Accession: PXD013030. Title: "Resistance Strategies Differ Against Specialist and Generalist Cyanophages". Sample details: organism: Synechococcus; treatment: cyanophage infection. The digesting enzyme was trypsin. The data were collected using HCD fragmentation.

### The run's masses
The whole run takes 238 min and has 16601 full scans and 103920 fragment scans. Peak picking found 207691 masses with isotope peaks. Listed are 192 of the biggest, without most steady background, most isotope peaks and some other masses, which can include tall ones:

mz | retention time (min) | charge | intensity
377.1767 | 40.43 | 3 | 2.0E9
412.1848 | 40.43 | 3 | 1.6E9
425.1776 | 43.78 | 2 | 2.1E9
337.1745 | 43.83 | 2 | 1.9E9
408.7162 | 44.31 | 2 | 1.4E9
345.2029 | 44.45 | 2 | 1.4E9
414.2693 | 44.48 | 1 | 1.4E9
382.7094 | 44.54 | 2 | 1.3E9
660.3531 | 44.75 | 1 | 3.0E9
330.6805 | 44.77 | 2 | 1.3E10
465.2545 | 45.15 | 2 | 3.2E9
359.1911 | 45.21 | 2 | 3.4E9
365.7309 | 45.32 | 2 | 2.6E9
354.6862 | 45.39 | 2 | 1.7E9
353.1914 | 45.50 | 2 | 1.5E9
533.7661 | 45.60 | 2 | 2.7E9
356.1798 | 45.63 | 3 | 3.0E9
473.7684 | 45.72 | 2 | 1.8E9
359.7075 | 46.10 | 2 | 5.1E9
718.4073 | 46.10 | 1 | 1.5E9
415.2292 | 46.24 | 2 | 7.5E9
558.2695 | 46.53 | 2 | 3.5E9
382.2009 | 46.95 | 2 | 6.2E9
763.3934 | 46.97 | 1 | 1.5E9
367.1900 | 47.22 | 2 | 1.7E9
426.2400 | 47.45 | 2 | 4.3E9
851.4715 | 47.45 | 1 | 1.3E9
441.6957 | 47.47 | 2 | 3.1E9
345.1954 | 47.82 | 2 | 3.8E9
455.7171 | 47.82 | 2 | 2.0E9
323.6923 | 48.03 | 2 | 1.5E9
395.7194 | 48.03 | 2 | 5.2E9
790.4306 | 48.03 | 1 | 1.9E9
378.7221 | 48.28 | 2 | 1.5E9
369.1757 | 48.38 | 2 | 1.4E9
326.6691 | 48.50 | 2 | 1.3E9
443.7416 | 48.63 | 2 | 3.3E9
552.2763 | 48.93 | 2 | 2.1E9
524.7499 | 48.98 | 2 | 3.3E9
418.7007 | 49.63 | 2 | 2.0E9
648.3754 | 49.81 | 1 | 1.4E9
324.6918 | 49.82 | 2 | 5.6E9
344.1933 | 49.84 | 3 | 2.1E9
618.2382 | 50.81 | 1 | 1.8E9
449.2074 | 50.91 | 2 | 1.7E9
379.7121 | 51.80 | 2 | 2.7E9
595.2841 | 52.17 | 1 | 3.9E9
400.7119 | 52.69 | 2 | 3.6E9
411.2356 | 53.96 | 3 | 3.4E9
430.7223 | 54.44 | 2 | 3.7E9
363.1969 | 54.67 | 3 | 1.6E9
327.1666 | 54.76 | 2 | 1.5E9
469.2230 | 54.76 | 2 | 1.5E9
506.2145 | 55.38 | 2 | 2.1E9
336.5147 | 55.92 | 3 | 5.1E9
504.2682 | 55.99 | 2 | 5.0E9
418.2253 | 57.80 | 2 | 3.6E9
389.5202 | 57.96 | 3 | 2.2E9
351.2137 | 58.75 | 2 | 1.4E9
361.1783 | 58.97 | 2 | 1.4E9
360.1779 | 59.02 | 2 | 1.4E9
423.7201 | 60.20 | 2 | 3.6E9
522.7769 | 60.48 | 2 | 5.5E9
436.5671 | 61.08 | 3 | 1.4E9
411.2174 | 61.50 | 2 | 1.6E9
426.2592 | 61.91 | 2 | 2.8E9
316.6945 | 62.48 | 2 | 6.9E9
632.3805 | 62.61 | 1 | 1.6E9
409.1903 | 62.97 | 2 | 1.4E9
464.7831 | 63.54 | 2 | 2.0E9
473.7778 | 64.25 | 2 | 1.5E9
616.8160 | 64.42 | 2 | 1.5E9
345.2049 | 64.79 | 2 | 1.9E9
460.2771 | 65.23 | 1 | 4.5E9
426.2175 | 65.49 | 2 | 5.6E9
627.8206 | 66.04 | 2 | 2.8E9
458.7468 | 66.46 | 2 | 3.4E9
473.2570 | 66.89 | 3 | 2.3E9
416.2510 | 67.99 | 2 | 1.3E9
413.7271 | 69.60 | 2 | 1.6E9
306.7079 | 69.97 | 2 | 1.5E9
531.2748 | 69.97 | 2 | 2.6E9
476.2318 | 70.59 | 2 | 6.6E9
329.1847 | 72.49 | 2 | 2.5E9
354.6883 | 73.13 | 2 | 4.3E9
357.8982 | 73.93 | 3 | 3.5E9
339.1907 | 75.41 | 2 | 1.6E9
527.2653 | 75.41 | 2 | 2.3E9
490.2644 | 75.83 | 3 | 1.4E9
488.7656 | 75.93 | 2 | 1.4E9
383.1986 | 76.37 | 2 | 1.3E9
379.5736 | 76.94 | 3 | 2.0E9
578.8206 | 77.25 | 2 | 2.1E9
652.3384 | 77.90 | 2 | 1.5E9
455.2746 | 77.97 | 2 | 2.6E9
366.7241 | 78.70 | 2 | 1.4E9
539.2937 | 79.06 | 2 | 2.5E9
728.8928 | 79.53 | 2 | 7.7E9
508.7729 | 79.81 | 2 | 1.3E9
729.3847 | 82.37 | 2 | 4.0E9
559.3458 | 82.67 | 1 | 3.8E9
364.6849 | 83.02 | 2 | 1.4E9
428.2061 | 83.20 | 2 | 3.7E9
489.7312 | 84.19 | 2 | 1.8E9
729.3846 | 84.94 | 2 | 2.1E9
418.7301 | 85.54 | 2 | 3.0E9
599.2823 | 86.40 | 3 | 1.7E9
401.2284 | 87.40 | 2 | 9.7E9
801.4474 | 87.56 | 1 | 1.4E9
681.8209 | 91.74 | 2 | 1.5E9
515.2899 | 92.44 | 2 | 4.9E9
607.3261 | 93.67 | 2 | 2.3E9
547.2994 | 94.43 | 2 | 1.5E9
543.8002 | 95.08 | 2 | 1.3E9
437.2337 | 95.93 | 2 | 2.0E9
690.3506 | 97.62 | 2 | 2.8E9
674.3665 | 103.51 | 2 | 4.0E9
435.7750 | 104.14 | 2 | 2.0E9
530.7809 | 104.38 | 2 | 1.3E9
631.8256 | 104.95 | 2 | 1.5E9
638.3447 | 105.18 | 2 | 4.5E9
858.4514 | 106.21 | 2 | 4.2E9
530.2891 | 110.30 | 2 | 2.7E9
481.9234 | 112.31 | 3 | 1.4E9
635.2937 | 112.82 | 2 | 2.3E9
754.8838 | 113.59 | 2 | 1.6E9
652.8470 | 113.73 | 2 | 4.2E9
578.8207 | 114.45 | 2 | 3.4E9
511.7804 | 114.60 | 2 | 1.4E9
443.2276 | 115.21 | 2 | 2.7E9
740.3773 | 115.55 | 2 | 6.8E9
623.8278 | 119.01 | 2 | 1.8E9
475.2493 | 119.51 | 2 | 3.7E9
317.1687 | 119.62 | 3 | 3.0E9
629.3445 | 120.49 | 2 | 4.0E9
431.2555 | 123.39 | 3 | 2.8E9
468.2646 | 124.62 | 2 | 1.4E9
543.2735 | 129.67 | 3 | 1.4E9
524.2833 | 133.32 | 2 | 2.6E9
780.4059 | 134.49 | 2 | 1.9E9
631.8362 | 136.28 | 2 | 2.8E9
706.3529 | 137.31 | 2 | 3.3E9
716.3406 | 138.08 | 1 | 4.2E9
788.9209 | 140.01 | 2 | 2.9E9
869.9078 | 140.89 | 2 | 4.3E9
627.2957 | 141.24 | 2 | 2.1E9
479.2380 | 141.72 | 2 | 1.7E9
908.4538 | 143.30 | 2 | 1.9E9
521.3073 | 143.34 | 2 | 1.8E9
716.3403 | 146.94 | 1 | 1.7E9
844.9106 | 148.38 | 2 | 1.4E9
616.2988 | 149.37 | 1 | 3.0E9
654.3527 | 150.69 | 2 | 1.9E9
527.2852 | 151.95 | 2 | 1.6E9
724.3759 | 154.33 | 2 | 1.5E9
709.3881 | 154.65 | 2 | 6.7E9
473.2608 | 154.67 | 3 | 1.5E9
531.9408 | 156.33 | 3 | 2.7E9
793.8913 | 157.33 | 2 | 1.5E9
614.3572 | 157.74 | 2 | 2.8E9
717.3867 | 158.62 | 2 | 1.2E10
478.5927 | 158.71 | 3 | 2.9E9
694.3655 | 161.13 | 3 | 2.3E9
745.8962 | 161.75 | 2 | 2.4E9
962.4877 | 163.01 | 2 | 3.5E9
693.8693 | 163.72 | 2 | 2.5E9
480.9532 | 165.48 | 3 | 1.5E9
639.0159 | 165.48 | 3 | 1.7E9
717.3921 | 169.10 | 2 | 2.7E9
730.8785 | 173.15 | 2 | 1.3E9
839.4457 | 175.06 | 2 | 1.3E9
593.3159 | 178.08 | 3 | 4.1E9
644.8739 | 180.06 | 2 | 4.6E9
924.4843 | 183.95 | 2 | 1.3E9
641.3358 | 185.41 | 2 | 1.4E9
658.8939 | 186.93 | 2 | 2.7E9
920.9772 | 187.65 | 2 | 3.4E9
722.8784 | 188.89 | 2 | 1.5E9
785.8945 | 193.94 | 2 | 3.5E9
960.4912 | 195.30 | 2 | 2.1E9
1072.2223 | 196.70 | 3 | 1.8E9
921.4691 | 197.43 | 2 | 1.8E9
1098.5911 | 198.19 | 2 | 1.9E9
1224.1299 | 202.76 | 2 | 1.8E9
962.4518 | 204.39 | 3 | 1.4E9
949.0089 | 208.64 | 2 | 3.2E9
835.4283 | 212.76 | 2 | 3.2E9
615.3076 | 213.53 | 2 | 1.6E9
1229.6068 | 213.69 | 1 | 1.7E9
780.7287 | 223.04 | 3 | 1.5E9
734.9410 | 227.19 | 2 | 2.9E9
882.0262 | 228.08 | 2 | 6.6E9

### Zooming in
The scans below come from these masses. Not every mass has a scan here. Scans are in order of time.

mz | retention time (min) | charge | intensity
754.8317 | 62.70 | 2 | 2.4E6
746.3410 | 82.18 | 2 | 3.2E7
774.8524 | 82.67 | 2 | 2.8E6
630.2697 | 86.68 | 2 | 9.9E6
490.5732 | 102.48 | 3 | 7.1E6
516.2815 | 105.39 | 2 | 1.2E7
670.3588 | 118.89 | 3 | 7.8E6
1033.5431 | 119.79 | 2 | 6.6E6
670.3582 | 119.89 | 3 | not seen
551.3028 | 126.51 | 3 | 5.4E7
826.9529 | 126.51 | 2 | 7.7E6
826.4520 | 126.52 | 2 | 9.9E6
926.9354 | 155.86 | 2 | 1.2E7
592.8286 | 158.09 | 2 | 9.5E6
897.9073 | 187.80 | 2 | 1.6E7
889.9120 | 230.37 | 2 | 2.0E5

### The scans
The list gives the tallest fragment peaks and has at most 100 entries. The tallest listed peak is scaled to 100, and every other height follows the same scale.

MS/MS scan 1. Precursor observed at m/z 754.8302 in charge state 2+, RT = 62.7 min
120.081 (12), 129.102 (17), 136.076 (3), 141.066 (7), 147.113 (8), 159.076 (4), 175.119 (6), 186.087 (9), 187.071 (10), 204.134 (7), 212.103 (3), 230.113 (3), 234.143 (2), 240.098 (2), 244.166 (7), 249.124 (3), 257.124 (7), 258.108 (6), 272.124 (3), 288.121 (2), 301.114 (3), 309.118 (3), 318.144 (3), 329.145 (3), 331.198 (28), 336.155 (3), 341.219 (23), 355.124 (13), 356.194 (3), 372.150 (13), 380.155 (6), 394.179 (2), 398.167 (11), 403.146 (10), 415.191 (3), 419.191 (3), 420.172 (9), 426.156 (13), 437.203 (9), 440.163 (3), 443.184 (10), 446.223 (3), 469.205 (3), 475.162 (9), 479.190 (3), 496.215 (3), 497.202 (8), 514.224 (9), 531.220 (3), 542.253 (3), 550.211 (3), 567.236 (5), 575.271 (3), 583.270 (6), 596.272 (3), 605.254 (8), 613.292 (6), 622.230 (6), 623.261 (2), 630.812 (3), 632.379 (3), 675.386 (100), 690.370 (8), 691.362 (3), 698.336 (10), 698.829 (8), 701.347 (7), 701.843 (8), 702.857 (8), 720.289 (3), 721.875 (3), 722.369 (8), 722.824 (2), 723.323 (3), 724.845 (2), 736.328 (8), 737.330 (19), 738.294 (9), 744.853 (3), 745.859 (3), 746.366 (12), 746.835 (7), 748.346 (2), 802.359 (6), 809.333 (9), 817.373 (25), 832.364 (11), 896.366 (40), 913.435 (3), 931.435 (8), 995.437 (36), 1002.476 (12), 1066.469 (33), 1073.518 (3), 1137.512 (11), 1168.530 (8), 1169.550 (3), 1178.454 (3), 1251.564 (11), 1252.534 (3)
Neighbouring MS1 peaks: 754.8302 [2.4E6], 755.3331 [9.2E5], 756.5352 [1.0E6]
Assigned peaks: y1 +K 147.113, y2 +S 234.143, y3 +P 331.198, y4 +D 446.223, y5 +E 575.271, y7 +SM[Oxidation] 809.333, y8 +S 896.366, y9 +V 995.437, y10 +A 1066.469, y11 +A 1137.512, y12 +N 1251.564, b2 +AN[Deamidated] 187.071, b3 +A 258.108, b4 +N 372.150, b5 +A 443.184, b6 +A 514.224, b7 +V 613.292, b12 1178.454, y1-H2O 129.102, y8-CH4SO 832.364, y9-CH4SO 931.435, y10-CH4SO 1002.476, b3-H2O 240.098, b4-NH3 355.124, b5-NH3 426.156, b6-H2O 496.215, b6-NH3 497.202, b7-NH3 596.272, a2 159.076, a3 230.113, a5 415.191, internal ANA 257.124, internal N[Deamidated]AN 301.114, internal NAAV 356.194
ID: AN[Deamidated]ANAAVSSM[Oxidation]EDPSK
Confidence: fairly high
Close rivals: ANAN[Deamidated]AAVSSM[Oxidation]EDPSK - very low

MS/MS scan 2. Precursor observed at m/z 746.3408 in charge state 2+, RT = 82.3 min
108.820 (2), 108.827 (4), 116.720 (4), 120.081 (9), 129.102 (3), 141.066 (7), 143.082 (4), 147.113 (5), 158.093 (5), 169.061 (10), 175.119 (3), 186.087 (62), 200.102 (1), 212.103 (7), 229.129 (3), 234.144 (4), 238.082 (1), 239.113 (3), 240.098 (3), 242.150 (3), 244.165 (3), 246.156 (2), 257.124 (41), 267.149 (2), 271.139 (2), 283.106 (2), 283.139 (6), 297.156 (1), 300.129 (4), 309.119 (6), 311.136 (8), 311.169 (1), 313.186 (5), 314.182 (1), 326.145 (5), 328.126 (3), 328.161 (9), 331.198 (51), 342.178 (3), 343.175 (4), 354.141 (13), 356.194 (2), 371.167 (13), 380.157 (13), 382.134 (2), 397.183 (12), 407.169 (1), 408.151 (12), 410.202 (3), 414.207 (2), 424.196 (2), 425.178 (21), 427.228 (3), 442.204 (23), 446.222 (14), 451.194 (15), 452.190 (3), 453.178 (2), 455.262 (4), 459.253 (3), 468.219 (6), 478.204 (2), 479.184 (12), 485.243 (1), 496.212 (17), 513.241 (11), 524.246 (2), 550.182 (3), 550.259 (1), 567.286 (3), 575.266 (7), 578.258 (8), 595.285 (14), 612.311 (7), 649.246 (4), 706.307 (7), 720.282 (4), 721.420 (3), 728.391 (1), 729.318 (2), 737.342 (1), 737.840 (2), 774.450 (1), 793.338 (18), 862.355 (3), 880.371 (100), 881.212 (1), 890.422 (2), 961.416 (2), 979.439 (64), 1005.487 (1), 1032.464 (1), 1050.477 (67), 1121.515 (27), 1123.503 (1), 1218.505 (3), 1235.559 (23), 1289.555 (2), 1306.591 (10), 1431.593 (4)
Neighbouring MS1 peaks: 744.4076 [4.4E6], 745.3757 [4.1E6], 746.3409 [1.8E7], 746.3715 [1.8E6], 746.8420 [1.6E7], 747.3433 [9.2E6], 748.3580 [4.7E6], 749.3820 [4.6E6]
Compared with scan 1, the neutral mass is about 16.98 Da lighter. Recurring here: that scan's y1, y2, y3, y4 and y5.
Assigned peaks: y1 +K 147.113, y2 +S 234.144, y3 +P 331.198, y4 +D 446.222, y5 +E 575.266, y6 +M 706.307, y7 +S 793.338, y8 +S 880.371, y9 +V 979.439, y10 +A 1050.477, y11 +A 1121.515, y12 +N 1235.559, y13 +A 1306.591, b2 +AN 186.087, b3 +A 257.124, b4 +N 371.167, b5 +A 442.204, b6 +A 513.241, b7 +V 612.311, y1-H2O 129.102, y3-H2O 313.186, y8-H2O 862.355, y10-H2O 1032.464, y13-NH3 1289.555, b2-NH3 169.061, b3-H2O 239.113, b3-NH3 240.098, b4-NH3 354.141, b5-H2O 424.196, b5-NH3 425.178, b6-NH3 496.212, b7-NH3 595.285, a2 158.093, a3 229.129, a5 414.207, a6 485.243, parent-H2O^2 737.342, internal AA 143.082, internal AAV 242.150, internal NAN 300.129, internal ANAA 328.161, internal NAAV 356.194, parent-H2O^2 iso1 737.840
ID: ANANAAVSSMEDPSK
Confidence: high

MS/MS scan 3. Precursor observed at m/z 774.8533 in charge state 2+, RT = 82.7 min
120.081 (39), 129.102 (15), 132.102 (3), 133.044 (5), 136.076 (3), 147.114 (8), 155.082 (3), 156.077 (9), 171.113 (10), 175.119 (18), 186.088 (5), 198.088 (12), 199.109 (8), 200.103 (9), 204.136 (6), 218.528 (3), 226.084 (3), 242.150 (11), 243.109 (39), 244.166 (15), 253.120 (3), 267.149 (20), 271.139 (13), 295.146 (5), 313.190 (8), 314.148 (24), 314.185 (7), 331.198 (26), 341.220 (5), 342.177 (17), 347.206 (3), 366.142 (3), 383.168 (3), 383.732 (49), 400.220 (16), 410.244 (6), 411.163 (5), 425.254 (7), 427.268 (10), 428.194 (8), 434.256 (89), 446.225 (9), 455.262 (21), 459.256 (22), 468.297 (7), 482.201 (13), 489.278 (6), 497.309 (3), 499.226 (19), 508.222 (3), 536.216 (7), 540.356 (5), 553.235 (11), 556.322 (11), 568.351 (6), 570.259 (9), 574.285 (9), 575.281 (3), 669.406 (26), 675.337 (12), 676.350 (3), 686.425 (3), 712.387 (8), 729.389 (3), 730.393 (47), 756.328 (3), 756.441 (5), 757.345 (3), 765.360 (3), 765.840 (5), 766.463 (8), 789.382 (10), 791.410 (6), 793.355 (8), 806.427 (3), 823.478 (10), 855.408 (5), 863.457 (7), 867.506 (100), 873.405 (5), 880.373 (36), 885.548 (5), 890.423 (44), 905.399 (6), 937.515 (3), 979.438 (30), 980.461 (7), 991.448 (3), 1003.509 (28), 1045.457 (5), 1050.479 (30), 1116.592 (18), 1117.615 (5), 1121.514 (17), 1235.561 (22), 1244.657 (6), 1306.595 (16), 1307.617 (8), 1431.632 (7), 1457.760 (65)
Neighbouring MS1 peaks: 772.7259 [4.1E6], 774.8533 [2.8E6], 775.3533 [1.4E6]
Assigned peaks: y1 +K 147.114, y3 +PS 331.198, y4 +D 446.225, y8 880.373, y9 +V 979.438, y10 +A 1050.479, y11 +A 1121.514, y12 +N 1235.561, y13 +A 1306.595, b2 +[Carbamidomethyl]-AN 243.109, b3 +A 314.148, b4 +N 428.194, b5 +A 499.226, b6 +A 570.259, y1-H2O 129.102, y3-H2O 313.190, b2-NH3 226.084, b4-NH3 411.163, b5-NH3 482.201, b6-NH3 553.235, parent-H2O^2 765.840, internal AAV 242.150
ID: [Carbamidomethyl]-ANANAAVSSMEDPSK
Confidence: very low

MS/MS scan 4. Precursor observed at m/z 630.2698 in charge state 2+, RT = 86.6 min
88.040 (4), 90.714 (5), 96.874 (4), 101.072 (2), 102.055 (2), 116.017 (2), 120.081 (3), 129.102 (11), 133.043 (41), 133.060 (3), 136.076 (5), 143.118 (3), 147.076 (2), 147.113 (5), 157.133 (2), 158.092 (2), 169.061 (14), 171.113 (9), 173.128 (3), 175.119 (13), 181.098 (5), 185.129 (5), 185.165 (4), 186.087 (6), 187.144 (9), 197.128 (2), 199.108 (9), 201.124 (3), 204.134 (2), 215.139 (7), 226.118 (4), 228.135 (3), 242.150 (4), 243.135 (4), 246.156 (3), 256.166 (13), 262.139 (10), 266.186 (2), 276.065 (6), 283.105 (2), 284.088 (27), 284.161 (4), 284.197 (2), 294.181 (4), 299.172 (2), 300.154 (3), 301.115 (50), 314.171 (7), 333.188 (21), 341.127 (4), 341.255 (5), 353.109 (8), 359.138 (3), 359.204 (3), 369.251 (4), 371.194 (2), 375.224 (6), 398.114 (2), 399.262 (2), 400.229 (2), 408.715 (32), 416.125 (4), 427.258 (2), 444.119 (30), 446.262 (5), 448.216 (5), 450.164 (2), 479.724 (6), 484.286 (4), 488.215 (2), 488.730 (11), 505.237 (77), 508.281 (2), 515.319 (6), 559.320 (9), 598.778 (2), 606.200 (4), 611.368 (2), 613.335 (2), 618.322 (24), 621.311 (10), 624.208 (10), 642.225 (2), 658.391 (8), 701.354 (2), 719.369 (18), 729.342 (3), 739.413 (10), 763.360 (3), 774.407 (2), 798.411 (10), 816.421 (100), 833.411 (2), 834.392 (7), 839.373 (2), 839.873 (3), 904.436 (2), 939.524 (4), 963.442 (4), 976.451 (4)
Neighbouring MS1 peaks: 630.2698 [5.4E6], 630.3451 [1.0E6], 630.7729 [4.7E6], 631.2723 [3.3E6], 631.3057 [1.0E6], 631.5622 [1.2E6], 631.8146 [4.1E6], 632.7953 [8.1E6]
Assigned peaks: y1 +R 175.119, y2 +A 246.156, y3 +S 333.188, y4 +D 448.216, y5 +G 505.237, y6 +I 618.322, y7 +T 719.369, y8 +P 816.421, y8^2 408.715, y9 +C[Carbamidomethyl] 976.451, y9^2 488.730, b2 +AN[Ammonia-loss] 169.061, b3 +D 284.088, b4 +C[Carbamidomethyl] 444.119, b6 +PT 642.225, y1-NH3 158.092, y5-NH3 488.215, y7-H2O 701.354, y8-H2O 798.411, y9-H2O^2 479.724, b6-H2O 624.208, a4 416.125, internal IG-CO 143.118, internal IG 171.113, internal PT-H2O 181.098, internal TI-CO 187.144, internal TI-H2O 197.128, internal PT 199.108, internal TI 215.139, internal DC[Carbamidomethyl] 276.065, internal C[Carbamidomethyl]PT-H2O 341.127, internal C[Carbamidomethyl]PT 359.138, imm. D 88.040, imm. C(cam) 133.043
ID: AN[Ammonia-loss]DC[Carbamidomethyl]PTIGDSAR
Confidence: medium

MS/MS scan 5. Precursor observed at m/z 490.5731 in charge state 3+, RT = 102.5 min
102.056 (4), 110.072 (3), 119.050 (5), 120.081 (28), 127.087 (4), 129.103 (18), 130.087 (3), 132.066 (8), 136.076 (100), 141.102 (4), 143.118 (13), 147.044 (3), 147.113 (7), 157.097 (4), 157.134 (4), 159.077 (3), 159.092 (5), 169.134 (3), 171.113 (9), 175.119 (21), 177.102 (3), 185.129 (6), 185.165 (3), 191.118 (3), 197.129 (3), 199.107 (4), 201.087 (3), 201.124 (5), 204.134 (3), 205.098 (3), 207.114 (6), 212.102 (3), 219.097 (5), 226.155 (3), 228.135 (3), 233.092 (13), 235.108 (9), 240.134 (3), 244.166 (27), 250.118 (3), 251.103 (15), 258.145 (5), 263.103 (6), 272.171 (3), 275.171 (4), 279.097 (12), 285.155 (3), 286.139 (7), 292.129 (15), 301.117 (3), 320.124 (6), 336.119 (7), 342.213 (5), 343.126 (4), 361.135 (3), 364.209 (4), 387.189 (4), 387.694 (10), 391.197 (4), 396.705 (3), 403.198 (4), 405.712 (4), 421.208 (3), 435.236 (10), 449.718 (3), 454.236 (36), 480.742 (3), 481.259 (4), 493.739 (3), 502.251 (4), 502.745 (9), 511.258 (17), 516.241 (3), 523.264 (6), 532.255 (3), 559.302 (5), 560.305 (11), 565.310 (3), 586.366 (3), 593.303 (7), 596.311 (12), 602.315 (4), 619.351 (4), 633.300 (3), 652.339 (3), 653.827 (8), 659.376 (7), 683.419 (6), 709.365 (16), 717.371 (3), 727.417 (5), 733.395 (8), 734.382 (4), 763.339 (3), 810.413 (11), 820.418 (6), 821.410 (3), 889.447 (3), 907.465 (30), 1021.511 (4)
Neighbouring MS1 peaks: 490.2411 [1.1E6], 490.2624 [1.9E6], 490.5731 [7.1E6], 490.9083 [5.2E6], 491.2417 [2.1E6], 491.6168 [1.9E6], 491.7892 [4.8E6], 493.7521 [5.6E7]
Assigned peaks: y1 +R 175.119, y4 +FKD 565.310, y5 +S 652.339, y6 +G 709.365, y7 +T 810.413, y7^2 405.712, y8 +P 907.465, y8^2 454.236, y9 +N 1021.511, y9^2 511.258, y11^2 +GL 596.311, y12^2 +D 653.827, b2 +YD 279.097, b3 +G 336.119, y7-H2O^2 396.705, y8-H2O 889.447, y9-H2O^2 502.251, y9-NH3^2 502.745, a2 251.103, internal GL-CO 143.118, internal TG 159.077, internal GL 171.113, internal PT 199.107, internal SF-CO 207.114, internal NP 212.102, internal LN 228.135, internal SF 235.108, internal GLN 285.155, internal DGL 286.139, internal GSF 292.129, internal FKD 391.197, imm. F 120.081, imm. Y 136.076
ID: YDGLNPTGSFKDR
Confidence: high

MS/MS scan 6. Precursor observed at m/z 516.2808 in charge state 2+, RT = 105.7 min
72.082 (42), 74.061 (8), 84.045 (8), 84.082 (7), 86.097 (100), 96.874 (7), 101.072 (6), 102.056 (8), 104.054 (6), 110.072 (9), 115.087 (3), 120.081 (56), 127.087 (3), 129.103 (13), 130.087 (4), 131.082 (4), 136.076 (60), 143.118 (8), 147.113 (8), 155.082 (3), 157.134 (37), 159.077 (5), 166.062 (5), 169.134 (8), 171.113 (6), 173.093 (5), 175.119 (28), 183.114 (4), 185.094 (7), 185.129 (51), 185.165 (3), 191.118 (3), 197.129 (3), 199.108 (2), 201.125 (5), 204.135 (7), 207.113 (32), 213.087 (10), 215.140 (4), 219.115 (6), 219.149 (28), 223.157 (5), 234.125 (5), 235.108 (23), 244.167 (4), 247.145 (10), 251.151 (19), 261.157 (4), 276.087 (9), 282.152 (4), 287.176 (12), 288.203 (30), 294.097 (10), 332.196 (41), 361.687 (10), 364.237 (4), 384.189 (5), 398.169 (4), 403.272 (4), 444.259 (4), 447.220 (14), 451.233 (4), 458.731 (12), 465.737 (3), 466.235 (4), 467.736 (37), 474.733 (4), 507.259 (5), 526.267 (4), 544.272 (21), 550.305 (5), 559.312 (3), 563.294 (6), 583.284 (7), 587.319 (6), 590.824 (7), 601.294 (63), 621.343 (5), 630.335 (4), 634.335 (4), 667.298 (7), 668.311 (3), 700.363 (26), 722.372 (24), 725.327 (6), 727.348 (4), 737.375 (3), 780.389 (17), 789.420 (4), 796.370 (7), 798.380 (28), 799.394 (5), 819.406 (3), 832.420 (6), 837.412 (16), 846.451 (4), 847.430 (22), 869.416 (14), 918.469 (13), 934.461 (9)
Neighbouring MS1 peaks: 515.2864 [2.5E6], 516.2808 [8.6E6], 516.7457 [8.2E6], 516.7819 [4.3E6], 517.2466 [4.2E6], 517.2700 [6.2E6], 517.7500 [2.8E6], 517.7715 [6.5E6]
Assigned peaks: y1 +K 147.113, y2 +G 204.135, y5 +N[Deamidated]GA 447.220, y6 +P 544.272, y7 +G 601.294, y9 +FV 847.430, y10 +A 918.469, b2 +IA 185.129, b3 +F 332.196, b7 700.363, y1-H2O 129.103, y1-NH3 130.087, a2 157.134, internal GP-CO 127.087, internal GP 155.082, internal PN[Deamidated]-CO 185.094, internal AF-CO 191.118, internal PN[Deamidated] 213.087, internal AF 219.115, internal FV-CO 219.149, internal FV 247.145, internal PN[Deamidated]GAG 398.169, imm. V 72.082, imm. K-NH3 84.082, imm. L/I 86.097, imm. F 120.081
ID: IAFVGPN[Deamidated]GAGK
Confidence: fairly high

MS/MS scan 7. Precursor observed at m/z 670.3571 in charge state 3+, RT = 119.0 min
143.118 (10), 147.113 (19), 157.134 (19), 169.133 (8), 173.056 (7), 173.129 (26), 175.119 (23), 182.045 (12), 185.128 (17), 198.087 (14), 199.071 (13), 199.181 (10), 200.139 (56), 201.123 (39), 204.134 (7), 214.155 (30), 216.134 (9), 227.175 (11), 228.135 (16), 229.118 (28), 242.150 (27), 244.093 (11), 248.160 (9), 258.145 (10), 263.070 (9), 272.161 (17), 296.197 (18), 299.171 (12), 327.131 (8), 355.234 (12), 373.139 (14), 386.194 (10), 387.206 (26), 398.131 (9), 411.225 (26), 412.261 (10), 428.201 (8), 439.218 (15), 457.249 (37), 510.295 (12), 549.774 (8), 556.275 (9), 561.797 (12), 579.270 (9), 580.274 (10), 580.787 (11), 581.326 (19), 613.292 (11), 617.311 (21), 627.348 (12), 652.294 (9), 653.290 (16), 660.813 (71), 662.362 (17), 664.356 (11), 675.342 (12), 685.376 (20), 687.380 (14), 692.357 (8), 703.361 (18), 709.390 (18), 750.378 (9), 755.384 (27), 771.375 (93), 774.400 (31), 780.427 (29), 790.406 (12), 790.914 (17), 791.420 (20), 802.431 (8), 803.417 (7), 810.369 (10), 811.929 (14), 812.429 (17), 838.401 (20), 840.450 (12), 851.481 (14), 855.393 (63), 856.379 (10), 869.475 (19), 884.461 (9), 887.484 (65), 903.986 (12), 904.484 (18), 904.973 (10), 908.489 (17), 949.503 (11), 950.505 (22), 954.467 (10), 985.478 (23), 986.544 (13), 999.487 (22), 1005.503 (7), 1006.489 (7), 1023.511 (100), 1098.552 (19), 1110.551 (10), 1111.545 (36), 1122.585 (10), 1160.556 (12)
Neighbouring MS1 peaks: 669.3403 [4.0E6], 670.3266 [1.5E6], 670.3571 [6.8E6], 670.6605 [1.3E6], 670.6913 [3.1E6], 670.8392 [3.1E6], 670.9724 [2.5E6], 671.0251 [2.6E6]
Assigned peaks: y1 +K 147.113, y2 +T 248.160, y3 +Y 411.225, y4 +V 510.295, y5 +A 581.326, y6 +Q 709.390, y7 +A 780.427, y9 +GA 908.489, y10 +N[Deamidated] 1023.511, y11 +V 1122.585, y11^2 561.797, b2 +AL 185.128, b8 774.400, b9 +L 887.484, b10 +V 986.544, b16^2 750.378, y6-NH3 692.357, y10-H2O 1005.503, y10-NH3 1006.489, b5-H2O^2 242.150, b9-H2O 869.475, b17-H2O^2 790.914, b17-NH3^2 791.420, a2 157.134, parent-H2O^3 664.356, internal N[Deamidated]GA 244.093, internal QAV 299.171
ID: ALTSKADSLVN[Deamidated]GAAQAVYTK
Confidence: high

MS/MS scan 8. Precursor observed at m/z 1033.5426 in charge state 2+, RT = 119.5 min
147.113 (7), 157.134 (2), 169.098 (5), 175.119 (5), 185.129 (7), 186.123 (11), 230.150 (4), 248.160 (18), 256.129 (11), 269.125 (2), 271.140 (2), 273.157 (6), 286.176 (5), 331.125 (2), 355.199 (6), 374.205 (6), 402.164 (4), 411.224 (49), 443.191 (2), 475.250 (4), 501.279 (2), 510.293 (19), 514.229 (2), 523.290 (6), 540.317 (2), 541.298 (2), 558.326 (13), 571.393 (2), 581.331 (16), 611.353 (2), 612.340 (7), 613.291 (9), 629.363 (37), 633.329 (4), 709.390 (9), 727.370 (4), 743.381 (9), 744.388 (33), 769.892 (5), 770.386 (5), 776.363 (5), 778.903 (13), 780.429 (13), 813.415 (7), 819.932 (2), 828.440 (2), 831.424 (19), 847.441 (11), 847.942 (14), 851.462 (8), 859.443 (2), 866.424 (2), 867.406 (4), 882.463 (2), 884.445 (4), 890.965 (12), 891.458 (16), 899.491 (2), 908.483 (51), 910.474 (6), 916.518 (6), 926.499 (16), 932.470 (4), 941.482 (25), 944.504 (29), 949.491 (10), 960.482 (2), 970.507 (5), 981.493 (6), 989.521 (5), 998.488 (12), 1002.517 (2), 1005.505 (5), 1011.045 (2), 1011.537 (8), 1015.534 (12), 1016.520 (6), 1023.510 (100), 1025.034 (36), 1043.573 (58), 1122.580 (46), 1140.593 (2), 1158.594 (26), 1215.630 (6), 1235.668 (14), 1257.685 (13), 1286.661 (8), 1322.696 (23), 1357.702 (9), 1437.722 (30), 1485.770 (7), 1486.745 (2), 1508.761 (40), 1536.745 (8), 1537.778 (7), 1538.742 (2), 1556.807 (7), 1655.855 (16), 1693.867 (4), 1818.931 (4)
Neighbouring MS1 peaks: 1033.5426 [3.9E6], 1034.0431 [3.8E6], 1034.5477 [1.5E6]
Compared with scan 7, this peptide measures about 57.02 Da heavier. The peaks in common include that scan's y1, y2, y3, y4, y5, y6, y7 and y9. Shifted by that mass, divided by the ion's charge: that scan's b16^2 to 778.903.
Assigned peaks: y1 +K 147.113, y2 +T 248.160, y3 +Y 411.224, y4 +V 510.293, y5 +A 581.331, y6 +Q 709.390, y7 +A 780.429, y8 +A 851.462, y9 +G 908.483, y16 1693.867, y16^2 847.441, y17^2 +S 890.965, y18^2 +T 941.482, b2 +AL 185.129, b3 +T 286.176, b11 1158.594, b12 +G 1215.630, b13 +A 1286.661, b14 +A 1357.702, b15 +Q 1485.770, b15^2 743.381, b16 +A 1556.807, b16^2 778.903, b17 +V 1655.855, b17^2 828.440, b18 +Y 1818.931, b19^2 +T 960.482, y2-H2O 230.150, y9-NH3 891.458, y10-NH3 1005.505, y18-H2O^2 932.470, y19-NH3^2 989.521, b4-H2O 355.199, b5-H2O 541.298, b6-H2O 612.340, b7-H2O 727.370, b11-H2O 1140.593, b16-H2O^2 769.892, b16-NH3^2 770.386, b17-NH3^2 819.932, a2 157.134, parent-NH3^2 1025.034, internal VNG 271.140, y16^2 iso1 847.942
ID: ALTSK[Carboxymethyl]ADSLVNGAAQAVYTK
Confidence: medium

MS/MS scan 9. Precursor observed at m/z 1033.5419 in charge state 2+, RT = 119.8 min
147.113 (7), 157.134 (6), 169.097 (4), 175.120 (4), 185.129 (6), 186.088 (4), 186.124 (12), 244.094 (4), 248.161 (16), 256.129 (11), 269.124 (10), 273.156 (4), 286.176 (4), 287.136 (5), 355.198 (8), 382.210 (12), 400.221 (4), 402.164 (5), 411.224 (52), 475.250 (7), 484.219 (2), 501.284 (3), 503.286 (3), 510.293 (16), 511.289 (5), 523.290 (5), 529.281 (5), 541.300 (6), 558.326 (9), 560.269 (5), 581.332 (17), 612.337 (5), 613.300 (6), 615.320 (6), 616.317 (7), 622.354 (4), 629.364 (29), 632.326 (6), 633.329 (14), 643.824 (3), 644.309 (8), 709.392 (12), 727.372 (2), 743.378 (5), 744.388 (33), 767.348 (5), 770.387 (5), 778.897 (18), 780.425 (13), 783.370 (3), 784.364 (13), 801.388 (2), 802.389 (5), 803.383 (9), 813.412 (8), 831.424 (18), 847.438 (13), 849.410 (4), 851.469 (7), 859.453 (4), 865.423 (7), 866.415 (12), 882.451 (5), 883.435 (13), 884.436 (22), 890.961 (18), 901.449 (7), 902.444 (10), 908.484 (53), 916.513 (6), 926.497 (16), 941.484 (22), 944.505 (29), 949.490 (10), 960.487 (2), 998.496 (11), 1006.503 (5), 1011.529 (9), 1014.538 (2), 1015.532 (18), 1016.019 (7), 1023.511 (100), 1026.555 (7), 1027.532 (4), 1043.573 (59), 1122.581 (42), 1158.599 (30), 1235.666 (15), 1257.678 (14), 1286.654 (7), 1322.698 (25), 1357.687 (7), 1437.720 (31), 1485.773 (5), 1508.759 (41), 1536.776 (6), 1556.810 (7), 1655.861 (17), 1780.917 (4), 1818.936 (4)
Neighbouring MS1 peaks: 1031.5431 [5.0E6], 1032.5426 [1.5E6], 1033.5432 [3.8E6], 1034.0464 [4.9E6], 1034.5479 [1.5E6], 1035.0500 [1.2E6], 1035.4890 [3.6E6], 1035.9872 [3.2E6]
Relative to scan 7, the neutral mass is about 57.02 Da heavier. The peaks in common include scan 7's y1, y2, y3, y4, y5, y6, y7 and y9. Moved by the same mass, divided by the ion's charge: that scan's b16^2 to 778.897.
Assigned peaks: y1 +K 147.113, y2 +T 248.161, y3 +Y 411.224, y4 +V 510.293, y5 +A 581.332, y6 +Q 709.392, y7 +A 780.425, y8 +A 851.469, y9 +G 908.484, y16^2 847.438, y17 +S 1780.917, y17^2 890.961, y18^2 +T 941.484, b2 +AL 185.129, b3 +T 286.176, b11 1158.599, b13 +GA 1286.654, b13^2 643.824, b14 +A 1357.687, b15 +Q 1485.773, b15^2 743.378, b16 +A 1556.810, b16^2 778.897, b17 +V 1655.861, b18 +Y 1818.936, b19^2 +T 960.487, y17-NH3^2 882.451, b4-H2O 355.198, b5-H2O 541.300, b6-H2O 612.337, b7-H2O 727.372, b10-H2O 1026.555, b10-NH3 1027.532, b16-NH3^2 770.387, b18-NH3^2 901.449, a2 157.134
ID: ALTSK[Carboxymethyl]ADSLVNGAAQAVYTK
Confidence: medium

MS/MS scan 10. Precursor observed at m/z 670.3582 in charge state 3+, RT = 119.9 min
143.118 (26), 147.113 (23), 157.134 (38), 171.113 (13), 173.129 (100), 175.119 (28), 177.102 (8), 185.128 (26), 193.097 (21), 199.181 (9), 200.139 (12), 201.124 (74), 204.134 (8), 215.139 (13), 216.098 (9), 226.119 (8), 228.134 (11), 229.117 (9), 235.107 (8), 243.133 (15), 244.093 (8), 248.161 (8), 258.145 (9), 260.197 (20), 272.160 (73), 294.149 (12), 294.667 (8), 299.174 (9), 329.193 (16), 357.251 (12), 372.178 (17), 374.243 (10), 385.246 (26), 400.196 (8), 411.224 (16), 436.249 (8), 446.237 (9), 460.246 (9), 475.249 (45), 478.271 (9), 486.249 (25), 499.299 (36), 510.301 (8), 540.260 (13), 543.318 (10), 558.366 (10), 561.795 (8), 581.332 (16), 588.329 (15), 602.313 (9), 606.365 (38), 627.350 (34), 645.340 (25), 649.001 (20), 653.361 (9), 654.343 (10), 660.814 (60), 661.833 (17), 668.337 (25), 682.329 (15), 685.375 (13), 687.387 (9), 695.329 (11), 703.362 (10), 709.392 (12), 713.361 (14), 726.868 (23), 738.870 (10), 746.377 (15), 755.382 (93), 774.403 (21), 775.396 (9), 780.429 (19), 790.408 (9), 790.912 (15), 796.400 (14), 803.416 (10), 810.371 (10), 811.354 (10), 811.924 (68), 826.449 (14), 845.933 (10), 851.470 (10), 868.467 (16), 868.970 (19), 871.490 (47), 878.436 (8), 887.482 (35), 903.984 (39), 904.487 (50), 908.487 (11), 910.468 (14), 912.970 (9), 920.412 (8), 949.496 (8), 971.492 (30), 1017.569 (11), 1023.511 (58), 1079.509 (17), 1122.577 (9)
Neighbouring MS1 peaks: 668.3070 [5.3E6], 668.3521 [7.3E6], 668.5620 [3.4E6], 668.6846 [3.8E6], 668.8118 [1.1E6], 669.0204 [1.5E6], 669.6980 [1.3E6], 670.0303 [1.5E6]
Same precursor as scan 7. Recurring here: scan 7's y4, y5, y6, y7, y9, y10, y11 and y11^2.
Assigned peaks: y1 +K 147.113, y2 +T 248.161, y3 +Y 411.224, y4 +V 510.301, y5 +A 581.332, y6 +Q 709.392, y7 +A 780.429, y8 +A 851.470, y9 +G 908.487, y10 +N[Deamidated] 1023.511, y11 +V 1122.577, y11^2 561.795, y18^2 912.970, b2 +AL 185.128, b8 774.403, b9 +L 887.482, y9-NH3^2 446.237, y15-NH3^2 746.377, b17-H2O^2 790.912, a2 157.134
ID: ALTSKADSLVN[Deamidated]GAAQAVYTK
Confidence: high

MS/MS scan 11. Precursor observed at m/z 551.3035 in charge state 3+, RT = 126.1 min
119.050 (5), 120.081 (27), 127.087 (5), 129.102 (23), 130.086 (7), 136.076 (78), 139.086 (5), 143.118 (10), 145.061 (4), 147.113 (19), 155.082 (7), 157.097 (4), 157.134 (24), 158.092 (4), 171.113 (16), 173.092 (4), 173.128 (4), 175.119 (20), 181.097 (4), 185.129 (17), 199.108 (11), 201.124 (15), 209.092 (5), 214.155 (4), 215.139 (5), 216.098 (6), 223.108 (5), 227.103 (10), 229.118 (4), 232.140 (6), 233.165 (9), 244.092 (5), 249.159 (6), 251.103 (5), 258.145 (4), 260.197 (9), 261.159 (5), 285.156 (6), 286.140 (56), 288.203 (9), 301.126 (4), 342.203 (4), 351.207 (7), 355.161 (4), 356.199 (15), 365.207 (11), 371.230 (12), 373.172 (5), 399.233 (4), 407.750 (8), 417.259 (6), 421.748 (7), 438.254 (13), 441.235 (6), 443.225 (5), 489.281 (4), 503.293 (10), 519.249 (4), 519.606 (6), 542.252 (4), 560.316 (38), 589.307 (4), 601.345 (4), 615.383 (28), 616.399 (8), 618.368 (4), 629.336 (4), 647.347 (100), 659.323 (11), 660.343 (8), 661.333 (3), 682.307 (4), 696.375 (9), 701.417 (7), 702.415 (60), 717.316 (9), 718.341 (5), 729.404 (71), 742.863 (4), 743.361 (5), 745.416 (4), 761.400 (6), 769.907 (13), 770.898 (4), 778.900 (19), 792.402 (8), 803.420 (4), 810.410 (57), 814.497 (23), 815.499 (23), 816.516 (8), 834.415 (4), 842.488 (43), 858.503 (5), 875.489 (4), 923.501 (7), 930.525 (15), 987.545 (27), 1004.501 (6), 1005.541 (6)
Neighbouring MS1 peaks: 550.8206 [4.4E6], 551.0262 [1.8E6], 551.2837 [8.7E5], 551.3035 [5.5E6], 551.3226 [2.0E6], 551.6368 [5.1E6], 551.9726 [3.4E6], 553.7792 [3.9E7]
Assigned peaks: y1 +R 175.119, y2 +L 288.203, y4 +SQ 503.293, y5 +G 560.316, y6 +S 647.347, y7 +Y 810.410, y8 +I 923.501, y12^2 696.375, y13^2 +F 769.907, b2 +IF 261.159, b3 +R 417.259, b5 +PS 601.345, b6 +Q 729.404, b6^2 365.207, b7 +I 842.488, b7^2 421.748, y1-NH3 158.092, y3-NH3 399.233, y6-H2O 629.336, y7-H2O 792.402, y13-NH3^2 761.400, b6-H2O^2 356.199, b8-H2O 987.545, a2 233.165, a7 814.497, internal SG 145.061, internal SQ 216.098, internal YS-CO 223.108, internal YS 251.103, imm. F 120.081, imm. Y 136.076, a7 iso1 815.499
ID: IFRPSQIYSGSQLR
Confidence: high

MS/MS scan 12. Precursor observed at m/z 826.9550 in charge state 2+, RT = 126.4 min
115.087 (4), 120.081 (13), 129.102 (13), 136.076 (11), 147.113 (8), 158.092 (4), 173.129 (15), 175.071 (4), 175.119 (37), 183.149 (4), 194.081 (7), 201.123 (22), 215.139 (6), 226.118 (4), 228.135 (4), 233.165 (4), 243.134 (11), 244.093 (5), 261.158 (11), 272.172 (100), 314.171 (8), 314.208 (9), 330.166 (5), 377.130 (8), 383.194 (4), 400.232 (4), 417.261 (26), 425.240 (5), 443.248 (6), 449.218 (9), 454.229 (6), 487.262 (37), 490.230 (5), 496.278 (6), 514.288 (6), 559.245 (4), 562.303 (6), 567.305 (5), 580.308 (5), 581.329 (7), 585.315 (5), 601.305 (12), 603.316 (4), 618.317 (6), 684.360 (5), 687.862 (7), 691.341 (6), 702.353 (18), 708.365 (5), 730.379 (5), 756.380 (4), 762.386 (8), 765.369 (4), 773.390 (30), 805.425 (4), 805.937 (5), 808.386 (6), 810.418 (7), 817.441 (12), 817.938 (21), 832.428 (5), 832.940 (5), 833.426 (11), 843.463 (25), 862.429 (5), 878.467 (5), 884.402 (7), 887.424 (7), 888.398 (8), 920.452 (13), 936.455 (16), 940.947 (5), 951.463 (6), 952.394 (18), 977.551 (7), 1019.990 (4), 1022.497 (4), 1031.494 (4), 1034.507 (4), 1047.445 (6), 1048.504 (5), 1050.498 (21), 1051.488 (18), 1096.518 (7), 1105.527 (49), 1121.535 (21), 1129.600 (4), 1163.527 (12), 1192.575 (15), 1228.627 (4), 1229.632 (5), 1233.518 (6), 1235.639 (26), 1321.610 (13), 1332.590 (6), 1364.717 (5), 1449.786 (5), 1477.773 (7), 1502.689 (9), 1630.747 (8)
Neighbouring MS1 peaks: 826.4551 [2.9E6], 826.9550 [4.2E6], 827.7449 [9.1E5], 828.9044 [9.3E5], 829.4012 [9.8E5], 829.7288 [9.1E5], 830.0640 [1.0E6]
Assigned peaks: y1 +R 175.119, y7 810.418, y11 1235.639, y11^2 618.317, b2 +IF 261.158, b3 +R 417.261, b12 1364.717, b13 +L 1477.773, y1-NH3 158.092, y9-NH3 1034.507, y12-NH3^2 687.862, b3-NH3 400.232, b13-H2O^2 730.379, a2 233.165, a13 1449.786, parent-H2O^2 817.441, parent-NH3^2 817.938, imm. F 120.081, imm. Y 136.076
ID: IFRPSQIYSGSQLR isolated at M+1
Confidence: very low

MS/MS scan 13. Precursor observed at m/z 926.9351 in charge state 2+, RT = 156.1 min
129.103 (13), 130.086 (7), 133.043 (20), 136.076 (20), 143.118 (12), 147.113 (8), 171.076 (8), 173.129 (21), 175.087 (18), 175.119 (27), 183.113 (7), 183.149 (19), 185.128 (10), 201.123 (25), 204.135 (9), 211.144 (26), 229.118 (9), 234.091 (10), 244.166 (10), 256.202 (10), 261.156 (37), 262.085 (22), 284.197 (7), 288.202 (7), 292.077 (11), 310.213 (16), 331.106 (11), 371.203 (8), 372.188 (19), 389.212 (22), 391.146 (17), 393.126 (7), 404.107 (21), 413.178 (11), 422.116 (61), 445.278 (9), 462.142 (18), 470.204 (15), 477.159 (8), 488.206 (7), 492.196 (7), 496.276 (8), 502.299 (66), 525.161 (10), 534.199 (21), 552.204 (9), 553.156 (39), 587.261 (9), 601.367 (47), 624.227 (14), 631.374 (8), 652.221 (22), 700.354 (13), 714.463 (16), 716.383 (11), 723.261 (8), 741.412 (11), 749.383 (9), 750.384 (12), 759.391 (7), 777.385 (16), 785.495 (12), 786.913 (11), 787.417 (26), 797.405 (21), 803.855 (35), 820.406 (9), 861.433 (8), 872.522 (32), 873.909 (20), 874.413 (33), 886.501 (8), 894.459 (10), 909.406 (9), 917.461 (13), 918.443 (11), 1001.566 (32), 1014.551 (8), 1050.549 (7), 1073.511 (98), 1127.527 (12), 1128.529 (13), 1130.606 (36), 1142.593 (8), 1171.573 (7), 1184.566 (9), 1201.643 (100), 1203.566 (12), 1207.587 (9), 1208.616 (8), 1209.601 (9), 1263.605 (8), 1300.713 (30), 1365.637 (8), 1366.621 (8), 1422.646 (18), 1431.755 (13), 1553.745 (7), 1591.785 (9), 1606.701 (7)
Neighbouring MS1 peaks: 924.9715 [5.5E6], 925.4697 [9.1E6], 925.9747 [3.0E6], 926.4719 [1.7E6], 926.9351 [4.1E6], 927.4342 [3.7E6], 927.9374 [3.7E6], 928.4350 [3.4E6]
Assigned peaks: no ion series assigned
ID: no confident match

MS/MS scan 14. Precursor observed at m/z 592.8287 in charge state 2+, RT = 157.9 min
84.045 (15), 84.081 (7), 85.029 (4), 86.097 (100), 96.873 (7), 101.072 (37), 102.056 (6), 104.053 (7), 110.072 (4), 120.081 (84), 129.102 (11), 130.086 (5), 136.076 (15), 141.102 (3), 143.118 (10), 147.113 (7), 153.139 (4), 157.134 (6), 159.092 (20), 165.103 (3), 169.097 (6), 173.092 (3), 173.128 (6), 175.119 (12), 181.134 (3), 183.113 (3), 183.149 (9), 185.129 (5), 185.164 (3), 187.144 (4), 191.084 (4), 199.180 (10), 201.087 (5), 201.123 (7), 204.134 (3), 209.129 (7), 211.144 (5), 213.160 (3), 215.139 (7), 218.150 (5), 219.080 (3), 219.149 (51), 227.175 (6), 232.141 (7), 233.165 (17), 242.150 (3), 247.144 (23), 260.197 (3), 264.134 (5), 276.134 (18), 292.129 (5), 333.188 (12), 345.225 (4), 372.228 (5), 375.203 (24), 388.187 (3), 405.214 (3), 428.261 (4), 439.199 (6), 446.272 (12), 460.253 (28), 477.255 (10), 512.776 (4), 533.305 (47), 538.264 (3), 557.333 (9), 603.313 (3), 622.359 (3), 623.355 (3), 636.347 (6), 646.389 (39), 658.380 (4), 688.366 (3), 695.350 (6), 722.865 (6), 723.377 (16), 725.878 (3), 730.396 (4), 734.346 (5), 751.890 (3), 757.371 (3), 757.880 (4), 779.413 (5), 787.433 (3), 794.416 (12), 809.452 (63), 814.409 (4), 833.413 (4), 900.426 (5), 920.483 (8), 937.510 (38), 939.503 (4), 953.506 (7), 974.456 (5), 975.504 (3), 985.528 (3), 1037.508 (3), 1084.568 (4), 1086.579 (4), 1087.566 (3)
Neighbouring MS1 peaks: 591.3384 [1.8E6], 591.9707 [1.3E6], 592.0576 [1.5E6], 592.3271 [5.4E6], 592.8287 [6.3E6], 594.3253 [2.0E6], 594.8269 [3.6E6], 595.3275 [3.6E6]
Assigned peaks: y1 +R 175.119, y2 +G 232.141, y3 +T 333.188, y4 +L 446.272, y5 +S 533.305, y6 +L 646.389, y7 +Y 809.452, y8 +Q 937.510, b2 +VF 247.144, b3 +Q 375.203, b4 +Y 538.264, y4-H2O 428.261, y8-NH3 920.483, y8-H2O^2 460.253, a2 219.149, internal LS-CO 173.128, internal LS-H2O 183.113, internal LT-CO 187.144, internal LS 201.123, internal LT 215.139, internal QY-CO 264.134, internal FQ 276.134, internal QY 292.129, internal QYL 405.214, internal FQY 439.199, imm. Q-NH3 84.045, imm. L/I 86.097, imm. Q 101.072, imm. F 120.081, imm. Y 136.076
ID: VFQYLSLTGR isolated at M+1
Confidence: high

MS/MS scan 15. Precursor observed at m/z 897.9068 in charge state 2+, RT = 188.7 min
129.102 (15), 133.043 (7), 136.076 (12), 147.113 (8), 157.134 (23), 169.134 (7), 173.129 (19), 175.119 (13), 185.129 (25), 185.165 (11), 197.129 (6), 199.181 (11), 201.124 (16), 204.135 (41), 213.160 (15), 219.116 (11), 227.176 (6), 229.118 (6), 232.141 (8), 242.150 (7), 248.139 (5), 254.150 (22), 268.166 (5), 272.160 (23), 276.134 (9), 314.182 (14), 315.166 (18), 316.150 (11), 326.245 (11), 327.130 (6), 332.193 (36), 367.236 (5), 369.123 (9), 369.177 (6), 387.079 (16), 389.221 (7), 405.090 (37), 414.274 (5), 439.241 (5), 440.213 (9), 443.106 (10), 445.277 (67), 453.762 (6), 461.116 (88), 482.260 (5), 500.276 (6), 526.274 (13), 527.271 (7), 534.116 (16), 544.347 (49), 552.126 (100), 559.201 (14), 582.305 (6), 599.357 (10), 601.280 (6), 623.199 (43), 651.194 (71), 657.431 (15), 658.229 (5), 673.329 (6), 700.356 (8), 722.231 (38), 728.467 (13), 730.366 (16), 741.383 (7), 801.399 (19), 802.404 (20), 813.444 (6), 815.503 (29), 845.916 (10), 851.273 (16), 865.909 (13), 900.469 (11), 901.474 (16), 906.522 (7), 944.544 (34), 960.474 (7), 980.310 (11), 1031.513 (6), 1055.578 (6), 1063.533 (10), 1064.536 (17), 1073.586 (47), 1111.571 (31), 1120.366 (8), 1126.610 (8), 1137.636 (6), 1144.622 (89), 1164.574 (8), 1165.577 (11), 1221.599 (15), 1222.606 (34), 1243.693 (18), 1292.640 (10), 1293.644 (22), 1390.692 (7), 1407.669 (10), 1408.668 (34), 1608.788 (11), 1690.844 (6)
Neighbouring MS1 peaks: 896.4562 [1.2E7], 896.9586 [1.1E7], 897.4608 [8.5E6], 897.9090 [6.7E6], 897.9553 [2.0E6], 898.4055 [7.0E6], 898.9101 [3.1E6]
Assigned peaks: y1 +K 147.113, y2 +G 204.135, y3 +Q 332.193, y4 +L 445.277, y5 +V 544.347, y6 +I 657.431, y7 +A 728.467, y8 +S 815.503, y9 +E 944.544, y10 +E 1073.586, y11 +A 1144.622, y12 +V 1243.693, b3 +C[Pyro-carbamidomethyl]TC[Carbamidomethyl] 405.090, b4 +M[Oxidation] 552.126, b5 +V 651.194, b6 +A 722.231, b7 +E 851.273, b8 +E 980.310, y1-H2O 129.102, y3-H2O 314.182, y3-NH3 315.166, y10-H2O 1055.578, y11-H2O 1126.610, b3-H2O 387.079, b4-H2O 534.116, b6-CH4SO 658.229, b10-H2O 1120.366, a5 623.199, parent-CH4SO^2 865.909, internal AI-CO 157.134, internal AI 185.129, internal IV-CO 185.165, internal IV 213.160, internal LQ 242.150, internal SAI-H2O 254.150, internal SAI 272.160, internal IVL 326.245, imm. C(cam) 133.043
ID: C[Pyro-carbamidomethyl]TC[Carbamidomethyl]M[Oxidation]VAEESAIVLQGK
Confidence: medium

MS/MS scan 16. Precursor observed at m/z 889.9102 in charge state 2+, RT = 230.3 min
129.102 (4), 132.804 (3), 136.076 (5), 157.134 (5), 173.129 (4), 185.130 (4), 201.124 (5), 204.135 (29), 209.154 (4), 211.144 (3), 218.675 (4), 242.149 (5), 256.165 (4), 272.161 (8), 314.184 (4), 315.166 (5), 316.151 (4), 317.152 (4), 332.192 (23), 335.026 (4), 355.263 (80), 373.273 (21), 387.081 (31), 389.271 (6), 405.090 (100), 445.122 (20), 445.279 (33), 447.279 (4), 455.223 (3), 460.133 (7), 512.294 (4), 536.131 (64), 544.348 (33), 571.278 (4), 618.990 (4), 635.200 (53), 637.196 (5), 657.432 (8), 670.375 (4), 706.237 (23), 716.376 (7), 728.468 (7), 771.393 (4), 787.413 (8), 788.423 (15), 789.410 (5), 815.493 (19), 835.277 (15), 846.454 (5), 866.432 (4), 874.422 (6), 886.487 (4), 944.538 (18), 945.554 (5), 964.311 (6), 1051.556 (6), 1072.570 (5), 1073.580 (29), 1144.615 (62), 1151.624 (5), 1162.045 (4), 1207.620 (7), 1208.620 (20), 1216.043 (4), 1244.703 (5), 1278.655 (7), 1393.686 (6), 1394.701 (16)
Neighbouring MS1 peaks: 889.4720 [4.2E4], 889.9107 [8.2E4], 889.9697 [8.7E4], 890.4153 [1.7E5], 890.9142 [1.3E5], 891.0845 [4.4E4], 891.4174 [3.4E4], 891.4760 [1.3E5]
Assigned peaks: y2 +GK 204.135, y3 +Q 332.192, y4 +L 445.279, y5 +V 544.348, y6 +I 657.432, y7 +A 728.468, y8 +S 815.493, y9 +E 944.538, y10 +E 1073.580, y11 +A 1144.615, b3 +C[Pyro-carbamidomethyl]TC[Carbamidomethyl] 405.090, b4 +M 536.131, b5 +V 635.200, b6 +A 706.237, b7 +E 835.277, b8 +E 964.311, y1-H2O 129.102, y3-H2O 314.184, y3-NH3 315.166, b3-H2O 387.081, internal AI-CO 157.134, internal AI 185.130, internal LQ 242.149, internal SAI 272.161
ID: C[Pyro-carbamidomethyl]TC[Carbamidomethyl]MVAEESAIVLQGK
Confidence: medium

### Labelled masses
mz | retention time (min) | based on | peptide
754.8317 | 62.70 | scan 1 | AN[Deamidated]ANAAVSSM[Oxidation]EDPSK (site uncertain)
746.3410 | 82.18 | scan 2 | ANANAAVSSMEDPSK
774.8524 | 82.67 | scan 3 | [Carbamidomethyl]-ANANAAVSSMEDPSK (only a guess)
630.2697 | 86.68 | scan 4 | AN[Ammonia-loss]DC[Carbamidomethyl]PTIGDSAR (uncertain)
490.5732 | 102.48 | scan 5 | YDGLNPTGSFKDR
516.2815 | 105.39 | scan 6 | IAFVGPN[Deamidated]GAGK
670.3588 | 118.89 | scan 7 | ALTSKADSLVN[Deamidated]GAAQAVYTK
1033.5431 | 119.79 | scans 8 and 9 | ALTSK[Carboxymethyl]ADSLVNGAAQAVYTK (uncertain)
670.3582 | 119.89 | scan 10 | ALTSKADSLVN[Deamidated]GAAQAVYTK
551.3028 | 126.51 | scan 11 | IFRPSQIYSGSQLR
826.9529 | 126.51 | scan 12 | IFRPSQIYSGSQLR isolated at M+1 (only a guess)
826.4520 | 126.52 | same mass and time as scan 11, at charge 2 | IFRPSQIYSGSQLR
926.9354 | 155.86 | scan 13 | unknown
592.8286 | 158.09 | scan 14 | VFQYLSLTGR isolated at M+1
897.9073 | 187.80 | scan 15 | C[Pyro-carbamidomethyl]TC[Carbamidomethyl]M[Oxidation]VAEESAIVLQGK (uncertain)
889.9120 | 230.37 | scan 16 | C[Pyro-carbamidomethyl]TC[Carbamidomethyl]MVAEESAIVLQGK (uncertain)